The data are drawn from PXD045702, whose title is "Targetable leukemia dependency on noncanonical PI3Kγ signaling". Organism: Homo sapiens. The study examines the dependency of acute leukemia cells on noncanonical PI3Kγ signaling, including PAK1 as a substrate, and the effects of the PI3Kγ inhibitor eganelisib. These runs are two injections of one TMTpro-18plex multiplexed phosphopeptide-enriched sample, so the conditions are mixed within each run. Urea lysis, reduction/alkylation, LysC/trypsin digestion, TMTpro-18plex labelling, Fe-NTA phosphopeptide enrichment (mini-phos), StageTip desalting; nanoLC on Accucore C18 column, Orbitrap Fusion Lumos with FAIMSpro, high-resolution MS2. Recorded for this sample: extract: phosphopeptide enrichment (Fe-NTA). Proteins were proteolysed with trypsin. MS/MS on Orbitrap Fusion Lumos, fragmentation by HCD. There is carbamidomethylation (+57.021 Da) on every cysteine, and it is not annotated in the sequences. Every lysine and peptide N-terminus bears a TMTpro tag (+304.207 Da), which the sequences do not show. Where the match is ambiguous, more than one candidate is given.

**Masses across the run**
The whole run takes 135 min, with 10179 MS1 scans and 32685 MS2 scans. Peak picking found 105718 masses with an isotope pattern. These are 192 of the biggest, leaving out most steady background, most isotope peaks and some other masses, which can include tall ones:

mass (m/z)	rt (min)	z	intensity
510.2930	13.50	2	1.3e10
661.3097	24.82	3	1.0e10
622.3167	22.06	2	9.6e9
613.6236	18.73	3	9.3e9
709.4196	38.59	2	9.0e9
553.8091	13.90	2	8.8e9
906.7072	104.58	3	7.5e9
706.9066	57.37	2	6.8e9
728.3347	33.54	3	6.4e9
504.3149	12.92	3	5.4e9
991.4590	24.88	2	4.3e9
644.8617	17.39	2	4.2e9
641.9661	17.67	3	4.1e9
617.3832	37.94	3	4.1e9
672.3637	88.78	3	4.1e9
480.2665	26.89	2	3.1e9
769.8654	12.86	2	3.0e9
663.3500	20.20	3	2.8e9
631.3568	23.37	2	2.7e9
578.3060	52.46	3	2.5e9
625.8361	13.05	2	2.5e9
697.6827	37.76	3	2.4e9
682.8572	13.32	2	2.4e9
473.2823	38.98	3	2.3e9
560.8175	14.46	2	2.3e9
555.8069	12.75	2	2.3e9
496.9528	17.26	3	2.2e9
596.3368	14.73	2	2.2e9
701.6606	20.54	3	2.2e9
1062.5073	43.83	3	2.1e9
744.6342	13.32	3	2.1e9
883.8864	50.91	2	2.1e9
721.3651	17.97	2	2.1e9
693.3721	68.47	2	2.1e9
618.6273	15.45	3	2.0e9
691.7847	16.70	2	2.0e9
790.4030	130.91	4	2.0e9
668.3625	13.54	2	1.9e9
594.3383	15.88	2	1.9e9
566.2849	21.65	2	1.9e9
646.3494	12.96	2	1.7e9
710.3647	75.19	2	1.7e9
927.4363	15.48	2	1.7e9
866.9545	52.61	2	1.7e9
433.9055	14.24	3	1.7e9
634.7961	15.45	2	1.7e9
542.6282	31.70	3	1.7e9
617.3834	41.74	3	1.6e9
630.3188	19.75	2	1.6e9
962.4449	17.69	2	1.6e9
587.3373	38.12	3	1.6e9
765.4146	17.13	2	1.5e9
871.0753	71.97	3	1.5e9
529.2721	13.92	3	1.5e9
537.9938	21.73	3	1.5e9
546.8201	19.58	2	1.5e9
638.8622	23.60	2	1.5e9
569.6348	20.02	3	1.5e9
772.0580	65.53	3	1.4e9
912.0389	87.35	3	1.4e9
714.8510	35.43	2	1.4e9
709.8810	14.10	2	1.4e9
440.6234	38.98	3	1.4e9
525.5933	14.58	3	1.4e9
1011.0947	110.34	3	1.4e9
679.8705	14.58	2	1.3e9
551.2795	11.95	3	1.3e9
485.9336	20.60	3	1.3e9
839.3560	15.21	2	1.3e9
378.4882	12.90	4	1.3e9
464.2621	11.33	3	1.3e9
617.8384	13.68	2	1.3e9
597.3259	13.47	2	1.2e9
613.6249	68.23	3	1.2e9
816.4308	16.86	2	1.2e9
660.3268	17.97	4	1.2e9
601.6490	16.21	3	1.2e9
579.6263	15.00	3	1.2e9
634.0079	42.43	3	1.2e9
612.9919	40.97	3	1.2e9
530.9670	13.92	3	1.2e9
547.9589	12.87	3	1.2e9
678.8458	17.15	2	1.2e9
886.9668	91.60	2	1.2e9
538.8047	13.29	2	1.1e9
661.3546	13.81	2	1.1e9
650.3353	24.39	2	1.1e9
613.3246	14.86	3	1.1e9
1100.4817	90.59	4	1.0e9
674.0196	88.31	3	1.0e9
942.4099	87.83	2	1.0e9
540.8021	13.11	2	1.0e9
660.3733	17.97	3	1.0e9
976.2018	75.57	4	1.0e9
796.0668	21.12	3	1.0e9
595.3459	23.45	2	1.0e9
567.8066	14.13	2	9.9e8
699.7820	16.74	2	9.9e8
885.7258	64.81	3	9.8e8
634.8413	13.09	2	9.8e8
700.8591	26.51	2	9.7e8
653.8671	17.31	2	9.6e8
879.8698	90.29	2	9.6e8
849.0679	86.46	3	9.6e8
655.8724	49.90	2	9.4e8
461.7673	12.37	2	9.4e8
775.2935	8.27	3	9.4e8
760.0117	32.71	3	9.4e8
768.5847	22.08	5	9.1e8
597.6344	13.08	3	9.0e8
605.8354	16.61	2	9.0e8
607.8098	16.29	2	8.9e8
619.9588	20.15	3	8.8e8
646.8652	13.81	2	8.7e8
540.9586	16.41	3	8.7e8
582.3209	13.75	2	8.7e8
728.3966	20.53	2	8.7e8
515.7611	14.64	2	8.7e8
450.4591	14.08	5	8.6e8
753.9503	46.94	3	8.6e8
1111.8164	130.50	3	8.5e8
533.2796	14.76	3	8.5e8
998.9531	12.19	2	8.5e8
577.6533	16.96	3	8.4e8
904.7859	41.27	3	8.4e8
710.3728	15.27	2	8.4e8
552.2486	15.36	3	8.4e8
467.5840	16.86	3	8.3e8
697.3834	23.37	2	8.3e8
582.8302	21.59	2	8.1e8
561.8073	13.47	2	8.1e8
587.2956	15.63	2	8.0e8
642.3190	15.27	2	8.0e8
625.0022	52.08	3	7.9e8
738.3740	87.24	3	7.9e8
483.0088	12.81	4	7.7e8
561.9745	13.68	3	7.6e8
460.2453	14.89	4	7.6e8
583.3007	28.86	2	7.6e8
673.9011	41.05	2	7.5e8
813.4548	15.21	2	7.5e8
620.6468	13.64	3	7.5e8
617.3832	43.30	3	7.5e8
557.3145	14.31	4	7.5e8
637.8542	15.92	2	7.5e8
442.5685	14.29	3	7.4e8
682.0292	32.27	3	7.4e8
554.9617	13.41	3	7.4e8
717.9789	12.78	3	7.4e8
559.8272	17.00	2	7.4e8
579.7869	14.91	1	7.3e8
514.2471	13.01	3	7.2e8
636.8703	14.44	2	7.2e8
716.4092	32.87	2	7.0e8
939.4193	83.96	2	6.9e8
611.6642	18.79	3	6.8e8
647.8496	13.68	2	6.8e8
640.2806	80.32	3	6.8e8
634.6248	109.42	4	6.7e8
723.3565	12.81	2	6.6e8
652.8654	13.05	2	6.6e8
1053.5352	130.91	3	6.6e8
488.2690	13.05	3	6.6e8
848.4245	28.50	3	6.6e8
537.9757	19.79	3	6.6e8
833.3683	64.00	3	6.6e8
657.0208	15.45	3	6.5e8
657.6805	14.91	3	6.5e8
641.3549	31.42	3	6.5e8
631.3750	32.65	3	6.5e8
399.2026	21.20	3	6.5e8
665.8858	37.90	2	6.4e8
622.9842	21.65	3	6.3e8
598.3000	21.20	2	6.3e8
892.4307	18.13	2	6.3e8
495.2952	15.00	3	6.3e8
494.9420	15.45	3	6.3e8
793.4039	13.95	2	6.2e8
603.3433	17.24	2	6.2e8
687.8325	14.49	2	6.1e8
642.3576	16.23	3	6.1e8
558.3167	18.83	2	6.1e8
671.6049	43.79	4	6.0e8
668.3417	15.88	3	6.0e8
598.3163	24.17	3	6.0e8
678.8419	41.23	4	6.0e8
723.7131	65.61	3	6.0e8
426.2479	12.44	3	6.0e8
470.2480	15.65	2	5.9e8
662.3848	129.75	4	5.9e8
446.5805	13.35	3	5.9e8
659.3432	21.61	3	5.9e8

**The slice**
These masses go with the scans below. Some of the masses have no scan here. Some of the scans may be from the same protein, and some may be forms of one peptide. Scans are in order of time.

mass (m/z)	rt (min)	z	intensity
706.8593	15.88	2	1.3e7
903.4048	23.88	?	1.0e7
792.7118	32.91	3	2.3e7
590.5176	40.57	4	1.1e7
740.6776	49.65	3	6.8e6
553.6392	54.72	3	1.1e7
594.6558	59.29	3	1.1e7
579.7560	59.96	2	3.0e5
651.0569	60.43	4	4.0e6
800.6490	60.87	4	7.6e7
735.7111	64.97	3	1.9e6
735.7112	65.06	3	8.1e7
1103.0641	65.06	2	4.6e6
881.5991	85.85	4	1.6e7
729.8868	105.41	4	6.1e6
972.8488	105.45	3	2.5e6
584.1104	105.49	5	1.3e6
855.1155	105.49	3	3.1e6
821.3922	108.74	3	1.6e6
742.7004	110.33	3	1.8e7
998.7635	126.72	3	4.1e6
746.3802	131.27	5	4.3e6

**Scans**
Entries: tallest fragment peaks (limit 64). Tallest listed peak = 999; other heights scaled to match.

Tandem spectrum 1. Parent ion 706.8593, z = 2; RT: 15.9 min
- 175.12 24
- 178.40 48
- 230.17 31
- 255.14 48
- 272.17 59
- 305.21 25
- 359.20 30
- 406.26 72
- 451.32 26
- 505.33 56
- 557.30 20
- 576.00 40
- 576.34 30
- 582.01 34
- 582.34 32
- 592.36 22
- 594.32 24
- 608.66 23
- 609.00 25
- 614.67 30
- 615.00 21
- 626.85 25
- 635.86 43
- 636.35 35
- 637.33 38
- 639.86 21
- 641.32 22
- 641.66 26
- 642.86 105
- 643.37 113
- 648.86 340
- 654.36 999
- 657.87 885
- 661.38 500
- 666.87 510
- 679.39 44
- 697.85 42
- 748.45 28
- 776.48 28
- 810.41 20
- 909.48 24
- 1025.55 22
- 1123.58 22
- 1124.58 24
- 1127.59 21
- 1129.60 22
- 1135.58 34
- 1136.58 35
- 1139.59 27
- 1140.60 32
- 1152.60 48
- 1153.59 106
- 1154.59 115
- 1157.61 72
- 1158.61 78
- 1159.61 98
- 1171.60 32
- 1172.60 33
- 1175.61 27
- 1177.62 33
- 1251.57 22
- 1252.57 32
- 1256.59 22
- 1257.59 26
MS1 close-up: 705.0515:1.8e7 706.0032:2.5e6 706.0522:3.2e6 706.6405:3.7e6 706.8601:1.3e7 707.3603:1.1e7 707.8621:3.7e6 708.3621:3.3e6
Peaks accounted for:
y1 +R: 175.12
y2 +P: 272.17
y3 +S: 359.20
y5 +PT: 557.30
y6 +P: 654.36
b1 +T: 406.26
b2 +V: 505.33
b3 +S: 592.36
y2-NH3: 255.14
y6-H2O: 636.35
y6-NH3: 637.33
y8-H3PO4: 810.41
y9-H3PO4: 909.48
b4-H3PO4: 661.38
precursor-H3PO4++: 657.87
precursor-H2O++: 697.85
whole tag: 305.21
Possible sequences: {"TVSS(+79.97)PPTSPR": 0.99}

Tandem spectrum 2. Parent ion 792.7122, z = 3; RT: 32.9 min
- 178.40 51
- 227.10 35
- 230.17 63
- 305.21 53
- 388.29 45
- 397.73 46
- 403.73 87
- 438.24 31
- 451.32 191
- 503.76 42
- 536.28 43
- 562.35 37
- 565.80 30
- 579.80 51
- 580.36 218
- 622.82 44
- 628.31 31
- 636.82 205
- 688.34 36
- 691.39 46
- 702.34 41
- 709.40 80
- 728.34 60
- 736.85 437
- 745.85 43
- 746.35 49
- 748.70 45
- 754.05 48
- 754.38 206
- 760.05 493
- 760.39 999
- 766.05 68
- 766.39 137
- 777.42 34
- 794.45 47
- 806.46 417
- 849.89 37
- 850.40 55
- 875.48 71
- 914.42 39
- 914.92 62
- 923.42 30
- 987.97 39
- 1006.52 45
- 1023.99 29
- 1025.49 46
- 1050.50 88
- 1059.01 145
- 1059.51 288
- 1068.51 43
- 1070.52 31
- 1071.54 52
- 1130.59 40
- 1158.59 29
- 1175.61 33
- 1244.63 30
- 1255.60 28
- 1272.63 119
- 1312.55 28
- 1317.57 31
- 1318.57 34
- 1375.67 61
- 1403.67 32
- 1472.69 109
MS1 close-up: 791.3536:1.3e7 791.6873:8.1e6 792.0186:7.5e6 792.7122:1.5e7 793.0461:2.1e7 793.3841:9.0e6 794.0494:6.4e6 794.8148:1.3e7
Peaks accounted for:
y1 +K: 451.32
y2 +E: 580.36
y3 +E: 709.40
y4 +P: 806.46
y4++: 403.73
b4: 794.45
b4++: 397.73
b6++ +YN: 536.28
b7 +S: 1158.59
b7++: 579.80
b8 +N: 1272.63
b8++: 636.82
b9 +M: 1403.67
b9++: 702.34
y2-H2O: 562.35
y3-H2O: 691.39
y5-H3PO4: 875.48
y5-H3PO4++: 438.24
y6-H3PO4: 1006.52
y6-H3PO4++: 503.76
b4-NH3: 777.42
b8-NH3: 1255.60
b8-NH3++: 628.31
b10-H3PO4: 1472.69
b10-H3PO4++: 736.85
b12-H3PO4++: 849.89
b13-H3PO4++: 914.42
a7: 1130.59
a8: 1244.63
a9: 1375.67
precursor-H3PO4+++: 760.05
PE internal: 227.10
whole tag: 305.21
precursor-H3PO4+++ isotope: 760.39
b12-H3PO4++ isotope: 850.40
b13-H3PO4++ isotope: 914.92
Possible sequences: {"RFGEYNSNMS(+79.97)PEEK": 0.99}

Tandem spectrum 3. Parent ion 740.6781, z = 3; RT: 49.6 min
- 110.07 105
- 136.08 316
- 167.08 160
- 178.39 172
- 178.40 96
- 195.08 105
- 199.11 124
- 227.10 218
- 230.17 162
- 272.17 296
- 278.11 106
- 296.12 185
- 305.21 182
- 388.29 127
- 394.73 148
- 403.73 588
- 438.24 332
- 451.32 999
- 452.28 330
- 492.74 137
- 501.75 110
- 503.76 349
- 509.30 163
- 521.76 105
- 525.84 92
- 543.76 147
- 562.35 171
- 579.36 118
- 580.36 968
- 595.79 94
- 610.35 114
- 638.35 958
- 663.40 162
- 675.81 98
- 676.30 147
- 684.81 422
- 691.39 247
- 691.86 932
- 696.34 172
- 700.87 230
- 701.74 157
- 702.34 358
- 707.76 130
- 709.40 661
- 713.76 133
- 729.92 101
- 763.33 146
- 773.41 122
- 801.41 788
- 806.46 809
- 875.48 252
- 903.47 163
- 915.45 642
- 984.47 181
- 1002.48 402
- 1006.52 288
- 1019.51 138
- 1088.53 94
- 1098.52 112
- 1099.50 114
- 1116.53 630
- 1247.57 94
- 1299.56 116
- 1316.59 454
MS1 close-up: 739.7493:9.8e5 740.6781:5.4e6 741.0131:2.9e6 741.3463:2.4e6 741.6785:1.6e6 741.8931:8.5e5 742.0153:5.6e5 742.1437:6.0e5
Compared with scan 2, this peptide measures about 156.10 Da lighter. The peaks in common include that scan's y1, y2, y3, y4 and y4++. Moved by the same mass: that scan's b4 to 638.35 (b3 here), b7 to 1002.48 (b6 here), b8 to 1116.53 (b7 here), b9 to 1247.57 (b8 here).
Peaks accounted for:
y1 +K: 451.32
y2 +E: 580.36
y3 +E: 709.40
y4 +P: 806.46
y4++: 403.73
b1 +F: 452.28
b2 +G: 509.30
b3 +E: 638.35
b4 +Y: 801.41
b5 +N: 915.45
b6 +S: 1002.48
b7 +N: 1116.53
b8 +M: 1247.57
y2-H2O: 562.35
y3-H2O: 691.39
y4-H2O++: 394.73
y5-H3PO4: 875.48
y5-H3PO4++: 438.24
y6-H3PO4: 1006.52
y6-H3PO4++: 503.76
b6-H2O: 984.47
b7-H2O: 1098.52
b7-NH3: 1099.50
b9-H3PO4: 1316.59
a3: 610.35
a4: 773.41
a7: 1088.53
PE-CO internal: 199.11
PE internal: 227.10
YN internal: 278.11
Y immonium: 136.08
whole tag: 305.21
Possible sequences: {"FGEYNSNMS(+79.97)PEEK": 0.99}

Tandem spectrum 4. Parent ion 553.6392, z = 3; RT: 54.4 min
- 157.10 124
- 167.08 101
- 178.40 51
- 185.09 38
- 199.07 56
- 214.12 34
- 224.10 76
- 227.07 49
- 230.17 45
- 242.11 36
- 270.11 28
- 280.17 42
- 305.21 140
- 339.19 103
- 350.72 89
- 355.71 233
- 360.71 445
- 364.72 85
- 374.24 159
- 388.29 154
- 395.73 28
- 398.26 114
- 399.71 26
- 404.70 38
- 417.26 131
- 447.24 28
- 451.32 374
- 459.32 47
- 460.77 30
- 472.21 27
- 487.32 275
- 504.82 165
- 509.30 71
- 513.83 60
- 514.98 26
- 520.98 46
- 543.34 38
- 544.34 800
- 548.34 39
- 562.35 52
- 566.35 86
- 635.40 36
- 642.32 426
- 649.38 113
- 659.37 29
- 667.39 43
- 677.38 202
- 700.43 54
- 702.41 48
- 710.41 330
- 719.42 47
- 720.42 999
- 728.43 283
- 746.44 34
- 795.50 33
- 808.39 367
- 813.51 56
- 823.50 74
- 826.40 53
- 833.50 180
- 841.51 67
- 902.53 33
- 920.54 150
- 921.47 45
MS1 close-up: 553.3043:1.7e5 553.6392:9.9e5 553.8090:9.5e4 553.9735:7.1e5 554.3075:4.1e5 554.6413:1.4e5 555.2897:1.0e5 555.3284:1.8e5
Peaks accounted for:
y1 +K: 451.32
y2 +D: 566.35
y5 +PAV: 833.50
y5++: 417.26
y6 +S: 920.54
y6++: 460.77
y7++ +P: 509.30
b1 +S(+79.97): 472.21
b3 +VA: 642.32
b5 +PS: 826.40
y2-H2O: 548.34
y6-H2O: 902.53
b3-H3PO4: 544.34
b5-H3PO4: 728.43
b5-H2O: 808.39
precursor-H3PO4+++: 520.98
whole tag: 305.21
Possible sequences: {"S(+79.97)VAPSPAVDK": 0.99}

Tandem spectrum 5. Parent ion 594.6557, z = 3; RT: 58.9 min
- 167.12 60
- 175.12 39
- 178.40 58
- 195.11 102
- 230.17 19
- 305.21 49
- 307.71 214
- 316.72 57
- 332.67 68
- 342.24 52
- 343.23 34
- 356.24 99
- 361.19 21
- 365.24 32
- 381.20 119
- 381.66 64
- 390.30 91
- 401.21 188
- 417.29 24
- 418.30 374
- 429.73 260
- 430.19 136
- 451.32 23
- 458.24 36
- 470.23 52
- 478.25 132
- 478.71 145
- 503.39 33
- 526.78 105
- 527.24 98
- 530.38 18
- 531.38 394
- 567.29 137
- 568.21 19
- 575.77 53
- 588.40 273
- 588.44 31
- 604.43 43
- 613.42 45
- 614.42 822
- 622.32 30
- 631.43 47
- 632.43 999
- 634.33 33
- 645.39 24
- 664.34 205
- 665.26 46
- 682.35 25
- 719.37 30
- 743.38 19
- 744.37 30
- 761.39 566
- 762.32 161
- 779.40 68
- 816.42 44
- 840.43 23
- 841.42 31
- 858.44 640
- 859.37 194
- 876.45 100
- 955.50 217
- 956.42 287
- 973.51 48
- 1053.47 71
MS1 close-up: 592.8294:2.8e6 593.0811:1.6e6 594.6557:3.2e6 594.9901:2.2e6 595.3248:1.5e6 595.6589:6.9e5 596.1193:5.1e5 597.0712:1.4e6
Peaks accounted for:
y1 +R: 175.12
y3 +PE: 401.21
y4 +S(+79.97): 568.21
y5 +P: 665.26
y6 +P: 762.32
y6++: 381.66
y7 +P: 859.37
y7++: 430.19
y8 +P: 956.42
y8++: 478.71
y9 +P: 1053.47
y9++: 527.24
y10++ +P: 575.77
b1 +L: 418.30
b2 +I: 531.38
b3 +T: 632.43
y4-H3PO4: 470.23
y5-H3PO4: 567.29
y6-H3PO4: 664.34
y6-H3PO4++: 332.67
y7-H3PO4: 761.39
y7-H3PO4++: 381.20
y8-H3PO4: 858.44
y8-H3PO4++: 429.73
y9-H3PO4: 955.50
y9-H3PO4++: 478.25
y10-H3PO4++: 526.78
b3-H2O: 614.42
a1: 390.30
a2: 503.39
a3: 604.43
PP-CO internal: 167.12
PP internal: 195.11
whole tag: 305.21
Possible sequences: {"LITPPPPPPS(+79.97)PER": 0.99}

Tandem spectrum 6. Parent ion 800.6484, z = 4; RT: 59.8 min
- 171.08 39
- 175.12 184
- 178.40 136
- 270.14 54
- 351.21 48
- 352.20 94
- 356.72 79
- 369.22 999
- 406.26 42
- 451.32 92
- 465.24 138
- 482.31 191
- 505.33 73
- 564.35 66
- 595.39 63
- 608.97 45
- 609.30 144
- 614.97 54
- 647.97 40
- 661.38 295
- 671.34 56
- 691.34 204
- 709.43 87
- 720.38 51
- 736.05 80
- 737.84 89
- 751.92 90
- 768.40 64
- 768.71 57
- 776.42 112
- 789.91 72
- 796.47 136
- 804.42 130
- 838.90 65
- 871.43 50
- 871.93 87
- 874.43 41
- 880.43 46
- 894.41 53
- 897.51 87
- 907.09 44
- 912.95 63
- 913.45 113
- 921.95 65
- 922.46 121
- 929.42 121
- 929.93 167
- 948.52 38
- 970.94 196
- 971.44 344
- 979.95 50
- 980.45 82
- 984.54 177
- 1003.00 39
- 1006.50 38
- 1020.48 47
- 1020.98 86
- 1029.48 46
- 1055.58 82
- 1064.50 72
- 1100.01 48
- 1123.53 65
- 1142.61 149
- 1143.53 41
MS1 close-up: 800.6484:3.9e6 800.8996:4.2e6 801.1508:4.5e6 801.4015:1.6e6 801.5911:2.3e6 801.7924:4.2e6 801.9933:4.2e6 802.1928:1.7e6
Compared with scan 1, this peptide measures about 1786.86 Da heavier. Recurring here: that scan's b1, b2 and y1.
Peaks accounted for:
y1 +R: 175.12
y3 +PP: 369.22
y4 +I: 482.31
y5 +I: 595.39
y6 +N: 709.43
y7 +S: 796.47
y8 +T: 897.51
y9 +S: 984.54
y10 +A: 1055.58
y11 +S: 1142.61
b1 +T: 406.26
b2 +V: 505.33
b10++: 737.84
b15++: 929.42
b16++ +T: 979.95
b17++ +V: 1029.48
y3-H2O: 351.21
y3-NH3: 352.20
b4-H3PO4: 661.38
b8-H3PO4: 1123.53
b15-H3PO4++: 880.43
b16-H2O++: 970.94
b16-NH3++: 971.44
b17-H2O++: 1020.48
b17-NH3++: 1020.98
b19-NH3++: 1100.01
b20-NH3++: 1143.53
b15++ isotope: 929.93
b16++ isotope: 980.45
Possible sequences: {"TVSS(+79.97)PPTS(+79.97)PRPGSAATVSASTSNIIPPR": 0.65, "TVS(+79.97)SPPTS(+79.97)PRPGSAATVSASTSNIIPPR": 0.20, "TVSS(+79.97)PPT(+79.97)SPRPGSAATVSASTSNIIPPR": 0.05}
Localization is not certain.

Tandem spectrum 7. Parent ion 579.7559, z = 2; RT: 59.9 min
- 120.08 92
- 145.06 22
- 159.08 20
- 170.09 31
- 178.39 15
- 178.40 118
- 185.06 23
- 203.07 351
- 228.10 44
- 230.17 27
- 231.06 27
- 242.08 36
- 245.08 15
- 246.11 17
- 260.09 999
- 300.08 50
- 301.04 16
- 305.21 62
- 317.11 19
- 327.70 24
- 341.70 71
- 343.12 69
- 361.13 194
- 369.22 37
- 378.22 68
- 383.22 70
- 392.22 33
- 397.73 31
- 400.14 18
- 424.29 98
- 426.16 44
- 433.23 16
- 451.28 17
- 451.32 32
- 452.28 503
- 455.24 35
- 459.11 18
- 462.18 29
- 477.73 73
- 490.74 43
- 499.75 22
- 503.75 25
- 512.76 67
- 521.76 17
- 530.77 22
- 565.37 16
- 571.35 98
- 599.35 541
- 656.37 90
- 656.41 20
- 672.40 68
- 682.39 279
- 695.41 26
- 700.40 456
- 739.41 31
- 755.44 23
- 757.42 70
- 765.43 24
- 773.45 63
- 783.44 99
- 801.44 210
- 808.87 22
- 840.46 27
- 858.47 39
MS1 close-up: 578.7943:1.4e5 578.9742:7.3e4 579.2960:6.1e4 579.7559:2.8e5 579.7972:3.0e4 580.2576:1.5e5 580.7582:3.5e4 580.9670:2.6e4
Peaks accounted for:
y2 +S(+79.97)D: 301.04
y4 +TG: 459.11
b1 +F: 452.28
b2 +F: 599.35
b3 +T: 700.40
b4 +T: 801.44
b5 +G: 858.47
y2-H3PO4: 203.07
y3-H3PO4: 260.09
y4-H3PO4: 361.13
y5-H3PO4: 462.18
b3-H2O: 682.39
b4-H2O: 783.44
b5-H2O: 840.46
a1: 424.29
a2: 571.35
a3: 672.40
a4: 773.45
precursor-H3PO4++: 530.77
TG internal: 159.08
F immonium: 120.08
whole tag: 305.21
Possible sequences: {"FFTTGS(+79.97)D": 0.95}

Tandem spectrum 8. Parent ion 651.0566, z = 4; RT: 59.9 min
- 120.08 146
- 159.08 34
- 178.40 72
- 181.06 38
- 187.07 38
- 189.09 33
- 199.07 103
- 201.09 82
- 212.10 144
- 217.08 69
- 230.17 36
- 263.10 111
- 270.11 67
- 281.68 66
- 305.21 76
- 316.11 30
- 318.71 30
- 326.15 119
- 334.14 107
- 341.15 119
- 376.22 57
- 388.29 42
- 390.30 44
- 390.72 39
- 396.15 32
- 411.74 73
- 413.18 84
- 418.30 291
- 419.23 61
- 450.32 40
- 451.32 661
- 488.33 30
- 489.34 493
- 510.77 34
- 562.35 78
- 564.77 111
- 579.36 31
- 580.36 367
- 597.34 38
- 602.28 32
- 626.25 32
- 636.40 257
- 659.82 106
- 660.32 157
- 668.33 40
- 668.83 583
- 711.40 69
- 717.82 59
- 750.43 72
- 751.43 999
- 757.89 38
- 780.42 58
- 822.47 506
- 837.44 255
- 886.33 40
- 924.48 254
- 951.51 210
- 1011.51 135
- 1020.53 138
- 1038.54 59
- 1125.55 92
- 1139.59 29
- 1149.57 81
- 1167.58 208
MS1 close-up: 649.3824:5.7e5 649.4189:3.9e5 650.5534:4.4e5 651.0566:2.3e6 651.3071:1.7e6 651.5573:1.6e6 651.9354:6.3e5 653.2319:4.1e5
Peaks accounted for:
y1 +K: 451.32
y2 +E: 580.36
y3 +M: 711.40
y10++: 717.82
b1 +I: 418.30
b2 +A: 489.34
b3 +F: 636.40
b4 +D: 751.43
b5 +A: 822.47
b6 +E: 951.51
b7 +S: 1038.54
b8 +E: 1167.58
y2-H2O: 562.35
y2-H2O++: 281.68
y4-H3PO4: 780.42
y4-H3PO4++: 390.72
y5-H3PO4: 837.44
y5-H3PO4++: 419.23
y6-H3PO4: 924.48
y7-H3PO4: 1011.51
y8-H3PO4: 1125.55
y10-H3PO4++: 668.83
b7-H2O: 1020.53
b8-H2O: 1149.57
a1: 390.30
a8: 1139.59
DA-CO internal: 159.08
DA internal: 187.07
ES-CO internal: 189.09
ES-H2O internal: 199.07
AE internal: 201.09
PN internal: 212.10
ES internal: 217.08
FD internal: 263.10
DAE internal: 316.11
PNN internal: 326.15
AFD internal: 334.14
PNNS internal: 413.18
F immonium: 120.08
whole tag: 305.21
Possible sequences: {"IAFDAESEPNNSSGS(+79.97)MEK": 0.99}

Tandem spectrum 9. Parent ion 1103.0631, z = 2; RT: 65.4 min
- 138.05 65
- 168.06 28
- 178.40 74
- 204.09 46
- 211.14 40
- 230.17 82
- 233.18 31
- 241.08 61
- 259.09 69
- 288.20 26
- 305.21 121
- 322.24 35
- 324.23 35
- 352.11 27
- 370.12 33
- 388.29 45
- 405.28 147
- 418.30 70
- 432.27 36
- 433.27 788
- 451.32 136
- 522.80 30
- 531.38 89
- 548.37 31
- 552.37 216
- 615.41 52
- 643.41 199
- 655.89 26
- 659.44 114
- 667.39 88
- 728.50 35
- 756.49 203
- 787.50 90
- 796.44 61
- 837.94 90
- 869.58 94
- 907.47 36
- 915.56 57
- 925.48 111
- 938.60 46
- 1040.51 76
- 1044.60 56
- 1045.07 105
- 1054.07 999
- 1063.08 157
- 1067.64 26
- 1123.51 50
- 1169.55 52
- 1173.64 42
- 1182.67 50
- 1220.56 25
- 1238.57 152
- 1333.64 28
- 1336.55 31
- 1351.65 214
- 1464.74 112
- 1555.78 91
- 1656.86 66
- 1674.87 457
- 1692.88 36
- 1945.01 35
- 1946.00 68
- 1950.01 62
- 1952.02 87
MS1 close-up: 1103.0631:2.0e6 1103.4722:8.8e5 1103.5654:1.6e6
Peaks accounted for:
y1 +K: 451.32
y2 +T: 552.37
y3 +D: 667.39
y4 +E: 796.44
y5 +E: 925.48
y6 +D: 1040.51
y7 +E: 1169.55
y8 +S(+79.97): 1336.55
b1 +Q: 433.27
b3 +PL: 643.41
b4 +L: 756.49
b5 +L: 869.58
y5-H2O: 907.47
y8-H3PO4: 1238.57
y9-H3PO4: 1351.65
y10-H3PO4: 1464.74
y12-H3PO4: 1674.87
y12-H3PO4++: 837.94
b6-H3PO4: 938.60
b7-H3PO4: 1067.64
b8-H3PO4: 1182.67
b11-H3PO4: 1555.78
a1: 405.28
a3: 615.41
a4: 728.50
precursor-H3PO4++: 1054.07
PL internal: 211.14
EE-H2O internal: 241.08
EE internal: 259.09
PLL internal: 324.23
whole tag: 305.21
Possible sequences: {"QPLLLS(+79.97)EDEEDTK": 0.99}

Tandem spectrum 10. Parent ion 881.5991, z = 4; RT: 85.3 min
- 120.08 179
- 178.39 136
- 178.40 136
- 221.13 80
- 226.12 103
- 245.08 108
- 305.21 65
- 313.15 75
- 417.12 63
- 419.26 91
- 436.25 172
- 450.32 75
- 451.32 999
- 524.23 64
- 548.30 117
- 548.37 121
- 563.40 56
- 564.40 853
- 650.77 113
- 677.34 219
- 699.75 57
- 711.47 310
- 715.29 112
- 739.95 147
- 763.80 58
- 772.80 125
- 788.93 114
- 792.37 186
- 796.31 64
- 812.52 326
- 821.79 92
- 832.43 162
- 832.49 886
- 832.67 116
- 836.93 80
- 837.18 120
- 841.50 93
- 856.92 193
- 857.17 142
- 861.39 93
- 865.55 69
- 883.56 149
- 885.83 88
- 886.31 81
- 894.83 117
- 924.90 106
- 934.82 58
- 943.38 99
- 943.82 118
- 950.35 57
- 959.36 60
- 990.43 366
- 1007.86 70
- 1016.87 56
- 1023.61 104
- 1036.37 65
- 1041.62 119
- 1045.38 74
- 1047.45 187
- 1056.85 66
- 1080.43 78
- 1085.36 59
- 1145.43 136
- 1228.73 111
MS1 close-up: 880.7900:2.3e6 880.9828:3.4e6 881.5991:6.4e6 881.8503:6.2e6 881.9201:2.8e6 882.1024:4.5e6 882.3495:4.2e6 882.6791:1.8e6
Peaks accounted for:
y1 +K: 451.32
y2 +L: 564.40
y3 +F: 711.47
y4 +T: 812.52
y5 +A: 883.56
y7 +SA: 1041.62
b1 +N: 419.26
b2 +E: 548.30
b3 +E: 677.34
b4 +D: 792.37
b7 +S(+79.97)EG: 1145.43
y5-H2O: 865.55
y7-H2O: 1023.61
b5-H3PO4: 861.39
b6-H3PO4: 990.43
b7-H3PO4: 1047.45
ED internal: 245.08
DEDG internal: 417.12
F immonium: 120.08
whole tag: 305.21
Possible sequences: {"NEEDS(+79.97)EGS(+79.97)S(+79.97)DEDEDEDGVSAATFLK": 0.45, "NEEDS(+79.97)EGSS(+79.97)DEDEDEDGVS(+79.97)AATFLK": 0.35, "NEEDS(+79.97)EGS(+79.97)SDEDEDEDGVS(+79.97)AATFLK": 0.15}
Localization is not certain.

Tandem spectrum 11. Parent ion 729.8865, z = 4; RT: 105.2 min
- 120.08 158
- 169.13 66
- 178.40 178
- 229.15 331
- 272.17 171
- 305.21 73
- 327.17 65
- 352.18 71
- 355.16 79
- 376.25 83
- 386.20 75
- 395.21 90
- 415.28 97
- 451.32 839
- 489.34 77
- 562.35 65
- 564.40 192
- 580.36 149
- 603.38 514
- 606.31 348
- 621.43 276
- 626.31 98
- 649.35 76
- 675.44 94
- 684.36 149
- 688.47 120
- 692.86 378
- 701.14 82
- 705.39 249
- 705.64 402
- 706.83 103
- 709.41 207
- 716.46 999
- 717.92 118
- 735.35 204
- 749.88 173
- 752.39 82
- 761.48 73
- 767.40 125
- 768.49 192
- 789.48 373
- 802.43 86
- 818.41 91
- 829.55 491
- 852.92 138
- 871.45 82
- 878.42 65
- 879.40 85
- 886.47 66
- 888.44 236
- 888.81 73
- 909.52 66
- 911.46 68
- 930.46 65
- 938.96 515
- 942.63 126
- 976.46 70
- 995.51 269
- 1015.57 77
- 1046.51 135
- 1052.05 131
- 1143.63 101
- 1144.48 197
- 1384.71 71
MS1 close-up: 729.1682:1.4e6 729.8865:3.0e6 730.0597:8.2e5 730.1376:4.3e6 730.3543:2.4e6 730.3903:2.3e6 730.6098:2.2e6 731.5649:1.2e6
Peaks accounted for:
y1 +K: 451.32
b1 +A: 376.25
b2 +I: 489.34
b3 +N: 603.38
b4 +I: 716.46
b5 +L: 829.55
b6 +L: 942.63
a4: 688.47
whole tag: 305.21
Possible sequences: {"AINILLEGNSDTTSWETVGCK": 0.90}

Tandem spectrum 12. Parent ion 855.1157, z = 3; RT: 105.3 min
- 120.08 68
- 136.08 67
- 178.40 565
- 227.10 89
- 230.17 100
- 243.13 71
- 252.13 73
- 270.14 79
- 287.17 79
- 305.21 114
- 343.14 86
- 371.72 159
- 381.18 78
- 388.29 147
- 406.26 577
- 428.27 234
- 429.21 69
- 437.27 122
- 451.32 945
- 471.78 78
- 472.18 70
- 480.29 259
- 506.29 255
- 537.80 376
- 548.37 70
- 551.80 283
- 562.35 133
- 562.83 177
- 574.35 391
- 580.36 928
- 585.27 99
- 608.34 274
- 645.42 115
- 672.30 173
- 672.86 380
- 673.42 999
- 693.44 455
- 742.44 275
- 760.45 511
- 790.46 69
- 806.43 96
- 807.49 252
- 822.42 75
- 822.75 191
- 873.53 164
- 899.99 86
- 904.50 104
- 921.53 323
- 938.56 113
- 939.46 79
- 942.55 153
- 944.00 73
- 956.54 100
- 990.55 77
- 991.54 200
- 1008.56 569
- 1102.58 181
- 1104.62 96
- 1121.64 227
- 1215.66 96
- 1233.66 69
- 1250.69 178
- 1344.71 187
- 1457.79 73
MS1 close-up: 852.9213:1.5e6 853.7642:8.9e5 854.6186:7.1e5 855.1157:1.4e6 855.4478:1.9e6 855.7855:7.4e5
Peaks accounted for:
y1 +K: 451.32
y2 +E: 580.36
y3 +L: 693.44
y4 +N: 807.49
y5 +N: 921.53
y6 +S: 1008.56
y7 +L: 1121.64
y8 +E: 1250.69
b1 +T: 406.26
b3 +PA: 574.35
b4 +V: 673.42
b5 +S: 760.45
b6 +I: 873.53
y2-H2O: 562.35
y4-NH3: 790.46
y5-NH3: 904.50
y6-H2O: 990.55
y6-NH3: 991.54
y7-NH3: 1104.62
y8-NH3: 1233.66
b5-H2O: 742.44
b7-H3PO4: 942.55
b8-H3PO4: 1102.58
b9-H3PO4: 1215.66
b10-H3PO4: 1344.71
b11-H3PO4: 1457.79
a4: 645.42
LE internal: 243.13
LSNN internal: 429.21
whole tag: 305.21
Possible sequences: {"TPAVSIS(+79.97)CLELSNNLEK": 0.99}

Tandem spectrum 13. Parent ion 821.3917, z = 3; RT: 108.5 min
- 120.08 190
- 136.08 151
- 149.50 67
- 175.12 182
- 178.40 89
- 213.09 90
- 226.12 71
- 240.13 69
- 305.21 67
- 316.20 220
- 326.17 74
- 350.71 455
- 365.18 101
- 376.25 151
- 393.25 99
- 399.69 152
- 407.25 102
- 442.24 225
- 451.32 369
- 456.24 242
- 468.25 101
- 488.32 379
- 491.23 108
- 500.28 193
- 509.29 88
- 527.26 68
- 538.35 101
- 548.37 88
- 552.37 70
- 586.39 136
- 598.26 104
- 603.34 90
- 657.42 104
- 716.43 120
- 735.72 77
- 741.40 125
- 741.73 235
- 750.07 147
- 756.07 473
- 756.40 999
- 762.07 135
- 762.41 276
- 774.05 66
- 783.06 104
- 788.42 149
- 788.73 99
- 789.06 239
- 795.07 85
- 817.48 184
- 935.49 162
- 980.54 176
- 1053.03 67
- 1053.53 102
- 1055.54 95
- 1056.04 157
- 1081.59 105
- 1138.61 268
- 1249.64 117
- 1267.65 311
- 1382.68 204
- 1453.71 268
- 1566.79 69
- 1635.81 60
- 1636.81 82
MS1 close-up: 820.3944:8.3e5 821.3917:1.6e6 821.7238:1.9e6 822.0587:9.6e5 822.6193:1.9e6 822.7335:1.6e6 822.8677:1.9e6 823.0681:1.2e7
Peaks accounted for:
y1 +R: 175.12
y4 +SIL: 488.32
y5 +D: 603.34
y6 +L: 716.43
y7 +T: 817.48
y8 +Y: 980.54
y9 +T: 1081.59
y10 +G: 1138.61
y11 +E: 1267.65
y12 +D: 1382.68
y13 +A: 1453.71
y14 +I: 1566.79
b3++ +RTS(+79.97): 365.18
b7++: 598.26
y11-H2O: 1249.64
y15-H3PO4: 1635.81
b3-H3PO4++: 316.20
b4-H3PO4++: 399.69
b5-H3PO4++: 456.24
precursor-H3PO4+++: 788.73
Y immonium: 136.08
whole tag: 305.21
precursor-H3PO4+++ isotope: 789.06
y15-H3PO4 isotope: 1636.81
Possible sequences: {"RTS(+79.97)S(+79.97)IADEGTYTLDSILR": 0.85, "RT(+79.97)SS(+79.97)IADEGTYTLDSILR": 0.15}
Localization is not certain.

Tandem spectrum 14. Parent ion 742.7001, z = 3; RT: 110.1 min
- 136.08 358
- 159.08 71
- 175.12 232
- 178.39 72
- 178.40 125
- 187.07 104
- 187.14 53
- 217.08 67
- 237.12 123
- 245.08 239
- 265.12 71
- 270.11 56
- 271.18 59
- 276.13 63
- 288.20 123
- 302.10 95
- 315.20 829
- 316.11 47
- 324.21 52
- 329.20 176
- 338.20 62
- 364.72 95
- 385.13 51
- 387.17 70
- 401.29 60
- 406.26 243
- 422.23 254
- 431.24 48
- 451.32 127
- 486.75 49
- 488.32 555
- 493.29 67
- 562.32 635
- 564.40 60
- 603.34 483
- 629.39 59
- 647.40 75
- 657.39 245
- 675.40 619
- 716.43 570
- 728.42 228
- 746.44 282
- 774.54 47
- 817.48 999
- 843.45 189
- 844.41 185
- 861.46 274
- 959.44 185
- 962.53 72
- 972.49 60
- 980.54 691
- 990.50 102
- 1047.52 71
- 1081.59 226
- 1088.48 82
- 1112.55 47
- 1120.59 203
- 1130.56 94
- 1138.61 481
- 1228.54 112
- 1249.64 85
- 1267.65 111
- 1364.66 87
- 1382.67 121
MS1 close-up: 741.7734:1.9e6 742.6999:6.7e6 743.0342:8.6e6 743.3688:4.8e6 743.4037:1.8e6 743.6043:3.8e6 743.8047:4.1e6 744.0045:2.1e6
Against scan 13, this peptide measures about 236.07 Da lighter. The peaks in common include scan 13's y5, y6, y7, y8, y9, y10, y11 and y12.
Peaks accounted for:
y1 +R: 175.12
y2 +L: 288.20
y3 +I: 401.29
y4 +S: 488.32
y5 +D: 603.34
y6 +L: 716.43
y7 +T: 817.48
y8 +Y: 980.54
y9 +T: 1081.59
y10 +G: 1138.61
y11 +E: 1267.65
y12 +D: 1382.67
b1 +T: 406.26
b2 +S: 493.29
b5 +S(+79.97)IA: 844.41
b6 +D: 959.44
b7 +E: 1088.48
y2-NH3: 271.18
y8-H2O: 962.53
y10-H2O: 1120.59
y11-H2O: 1249.64
y12-H2O: 1364.66
b3-H3PO4: 562.32
b4-H3PO4: 675.40
b5-H3PO4: 746.44
b6-H3PO4: 861.46
b7-H3PO4: 990.50
b8-H3PO4: 1047.52
b9-H2O: 1228.54
GT internal: 159.08
AD internal: 187.07
DE-CO internal: 217.08
TY-CO internal: 237.12
DE internal: 245.08
TY internal: 265.12
DEG internal: 302.10
ADE internal: 316.11
Y immonium: 136.08
Possible sequences: {"TSS(+79.97)IADEGTYTLDSILR": 0.95}

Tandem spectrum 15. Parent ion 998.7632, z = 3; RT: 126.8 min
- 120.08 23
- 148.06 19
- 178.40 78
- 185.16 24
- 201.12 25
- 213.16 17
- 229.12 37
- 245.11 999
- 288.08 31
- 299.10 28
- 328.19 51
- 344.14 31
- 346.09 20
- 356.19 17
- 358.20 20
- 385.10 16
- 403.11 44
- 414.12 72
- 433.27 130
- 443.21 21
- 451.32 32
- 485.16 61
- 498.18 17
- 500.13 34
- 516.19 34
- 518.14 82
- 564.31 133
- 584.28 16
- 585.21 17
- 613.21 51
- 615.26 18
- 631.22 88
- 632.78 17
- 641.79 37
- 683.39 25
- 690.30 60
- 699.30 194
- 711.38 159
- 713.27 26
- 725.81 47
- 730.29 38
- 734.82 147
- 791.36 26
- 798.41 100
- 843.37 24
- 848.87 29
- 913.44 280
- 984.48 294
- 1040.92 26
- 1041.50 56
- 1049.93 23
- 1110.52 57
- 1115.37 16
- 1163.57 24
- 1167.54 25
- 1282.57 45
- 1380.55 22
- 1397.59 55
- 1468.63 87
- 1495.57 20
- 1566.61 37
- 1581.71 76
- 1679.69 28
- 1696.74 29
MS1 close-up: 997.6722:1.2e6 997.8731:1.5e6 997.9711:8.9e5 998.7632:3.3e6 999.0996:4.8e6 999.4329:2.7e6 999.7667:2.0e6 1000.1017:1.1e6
Peaks accounted for:
y1 +E: 148.06
y2 +P: 245.11
y3 +I: 358.20
b1 +Q: 433.27
b2 +M: 564.31
b3 +F: 711.38
b4 +S: 798.41
b5 +D: 913.44
b6 +A: 984.48
b7 +G: 1041.50
b10 +S(+79.97)GD: 1380.55
b11 +D: 1495.57
b12 +A: 1566.61
b13 +L: 1679.69
b8-H3PO4: 1110.52
b9-H3PO4: 1167.54
b10-H3PO4: 1282.57
b11-H3PO4: 1397.59
b12-H3PO4: 1468.63
b13-H3PO4: 1581.71
b14-H3PO4: 1696.74
a3: 683.39
LV-CO internal: 185.16
LD-CO internal: 201.12
LV internal: 213.16
LD internal: 229.12
GDD internal: 288.08
DLV internal: 328.19
DDL internal: 344.14
DDD internal: 346.09
DGDD internal: 403.11
DDLV internal: 443.21
F immonium: 120.08
Possible sequences: {"QMFSDAGS(+79.97)GDDALDGDDDLVIDIPE": 0.99}

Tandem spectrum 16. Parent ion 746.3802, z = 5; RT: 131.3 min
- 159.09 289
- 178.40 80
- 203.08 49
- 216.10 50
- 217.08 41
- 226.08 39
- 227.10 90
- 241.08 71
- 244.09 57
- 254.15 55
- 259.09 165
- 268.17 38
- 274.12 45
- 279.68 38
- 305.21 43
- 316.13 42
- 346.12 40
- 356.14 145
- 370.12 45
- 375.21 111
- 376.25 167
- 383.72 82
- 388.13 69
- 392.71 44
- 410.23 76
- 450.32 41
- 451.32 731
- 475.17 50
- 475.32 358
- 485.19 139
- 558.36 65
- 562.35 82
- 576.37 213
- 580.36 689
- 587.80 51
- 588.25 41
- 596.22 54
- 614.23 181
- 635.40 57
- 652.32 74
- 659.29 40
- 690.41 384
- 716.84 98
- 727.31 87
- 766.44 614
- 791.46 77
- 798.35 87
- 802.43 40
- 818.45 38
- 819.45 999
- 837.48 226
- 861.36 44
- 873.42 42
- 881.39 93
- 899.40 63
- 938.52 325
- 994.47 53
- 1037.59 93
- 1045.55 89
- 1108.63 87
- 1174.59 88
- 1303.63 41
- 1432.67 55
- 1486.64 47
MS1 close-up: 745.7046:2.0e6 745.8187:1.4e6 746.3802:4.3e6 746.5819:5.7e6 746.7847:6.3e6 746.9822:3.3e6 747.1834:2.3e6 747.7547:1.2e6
Peaks accounted for:
y1 +K: 451.32
y2 +E: 580.36
y3 +W: 766.44
y3++: 383.72
y4 +A: 837.48
y5 +T: 938.52
y6 +V: 1037.59
y7 +A: 1108.63
b1 +A: 376.25
b2 +V: 475.32
b3 +T: 576.37
b4 +N: 690.41
b5 +E: 819.45
b7 +PE: 1045.55
b8 +E: 1174.59
b9 +E: 1303.63
b10 +E: 1432.67
y2-H2O: 562.35
y3-NH3++: 375.21
b3-H2O: 558.36
b5-NH3: 802.43
a5: 791.46
AM internal: 203.08
TN internal: 216.10
SE internal: 217.08
NE-H2O internal: 226.08
EP internal: 227.10
EE-H2O internal: 241.08
NE internal: 244.09
EE internal: 259.09
AMA internal: 274.12
WE internal: 316.13
SEE internal: 346.12
EPE internal: 356.14
EEE-H2O internal: 370.12
EEE internal: 388.13
SEEE internal: 475.17
EPEE internal: 485.19
PEEEE internal: 614.23
PEEEEL internal: 727.31
W immonium: 159.09
whole tag: 305.21
Possible sequences: {"AVTNEPEEEELATLSEEEIAMAVTAWEK": 0.99}

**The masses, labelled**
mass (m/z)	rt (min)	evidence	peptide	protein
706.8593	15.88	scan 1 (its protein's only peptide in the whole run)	TVSS(+79.97)PPTSPR	SRP72 (rests on one peptide)
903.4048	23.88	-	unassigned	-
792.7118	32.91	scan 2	RFGEYNSNMS(+79.97)PEEK	NOP14
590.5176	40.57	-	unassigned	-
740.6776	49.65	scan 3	FGEYNSNMS(+79.97)PEEK	NOP14
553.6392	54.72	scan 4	S(+79.97)VAPSPAVDK	KDM5C
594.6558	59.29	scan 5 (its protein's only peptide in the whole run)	LITPPPPPPS(+79.97)PER	PRR11 (rests on one peptide)
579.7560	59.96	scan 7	FFTTGS(+79.97)D	EIF3C (or a close relative)
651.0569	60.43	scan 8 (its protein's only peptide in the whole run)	IAFDAESEPNNSSGS(+79.97)MEK	ELMO1 (rests on one peptide)
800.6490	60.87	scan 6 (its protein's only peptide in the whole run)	TVSS(+79.97)PPTS(+79.97)PRPGSAATVSASTSNIIPPR (site uncertain)	SRP72 (rests on one peptide)
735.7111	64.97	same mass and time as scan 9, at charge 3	QPLLLS(+79.97)EDEEDTK	EIF3C (or a close relative)
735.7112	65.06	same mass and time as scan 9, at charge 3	QPLLLS(+79.97)EDEEDTK	EIF3C (or a close relative)
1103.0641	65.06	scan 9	QPLLLS(+79.97)EDEEDTK	EIF3C (or a close relative)
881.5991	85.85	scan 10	NEEDS(+79.97)EGS(+79.97)S(+79.97)DEDEDEDGVSAATFLK (site uncertain)	EIF3C (or a close relative)
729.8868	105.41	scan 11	AINILLEGNSDTTSWETVGCK	UBAP2
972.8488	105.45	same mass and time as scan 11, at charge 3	AINILLEGNSDTTSWETVGCK	UBAP2
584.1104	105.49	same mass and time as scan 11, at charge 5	AINILLEGNSDTTSWETVGCK	UBAP2
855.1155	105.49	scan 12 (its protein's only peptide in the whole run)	TPAVSIS(+79.97)CLELSNNLEK	SLC30A1 (rests on one peptide)
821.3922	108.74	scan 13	RTS(+79.97)S(+79.97)IADEGTYTLDSILR (site uncertain)	MYO5A
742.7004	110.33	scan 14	TSS(+79.97)IADEGTYTLDSILR	MYO5A
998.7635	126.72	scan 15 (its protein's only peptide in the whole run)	QMFSDAGS(+79.97)GDDALDGDDDLVIDIPE	INO80E (rests on one peptide)
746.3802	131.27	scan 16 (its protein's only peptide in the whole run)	AVTNEPEEEELATLSEEEIAMAVTAWEK	MARS1 (rests on one peptide)

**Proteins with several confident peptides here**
- Scans 1 and 6: 2 peptides of Signal recognition particle subunit SRP72 (SRP72, O76094). These scans cover residues 618-645 of its 671 residues.
- Scans 2 and 3: 2 peptides of Nucleolar protein 14 (NOP14, P78316). These scans cover residues 87-100 of its 857 residues.
- Scans 7, 9 and 10: 3 peptides of Eukaryotic translation initiation factor 3 subunit C (EIF3C, Q99613). These scans cover residues 4-10, 34-46 and 174-198 of its 913 residues. Each could also come from a close relative.
- Scans 13 and 14: 2 peptides of Unconventional myosin-Va (MYO5A, Q9Y4I1). These scans cover residues 1649-1666 of its 1855 residues.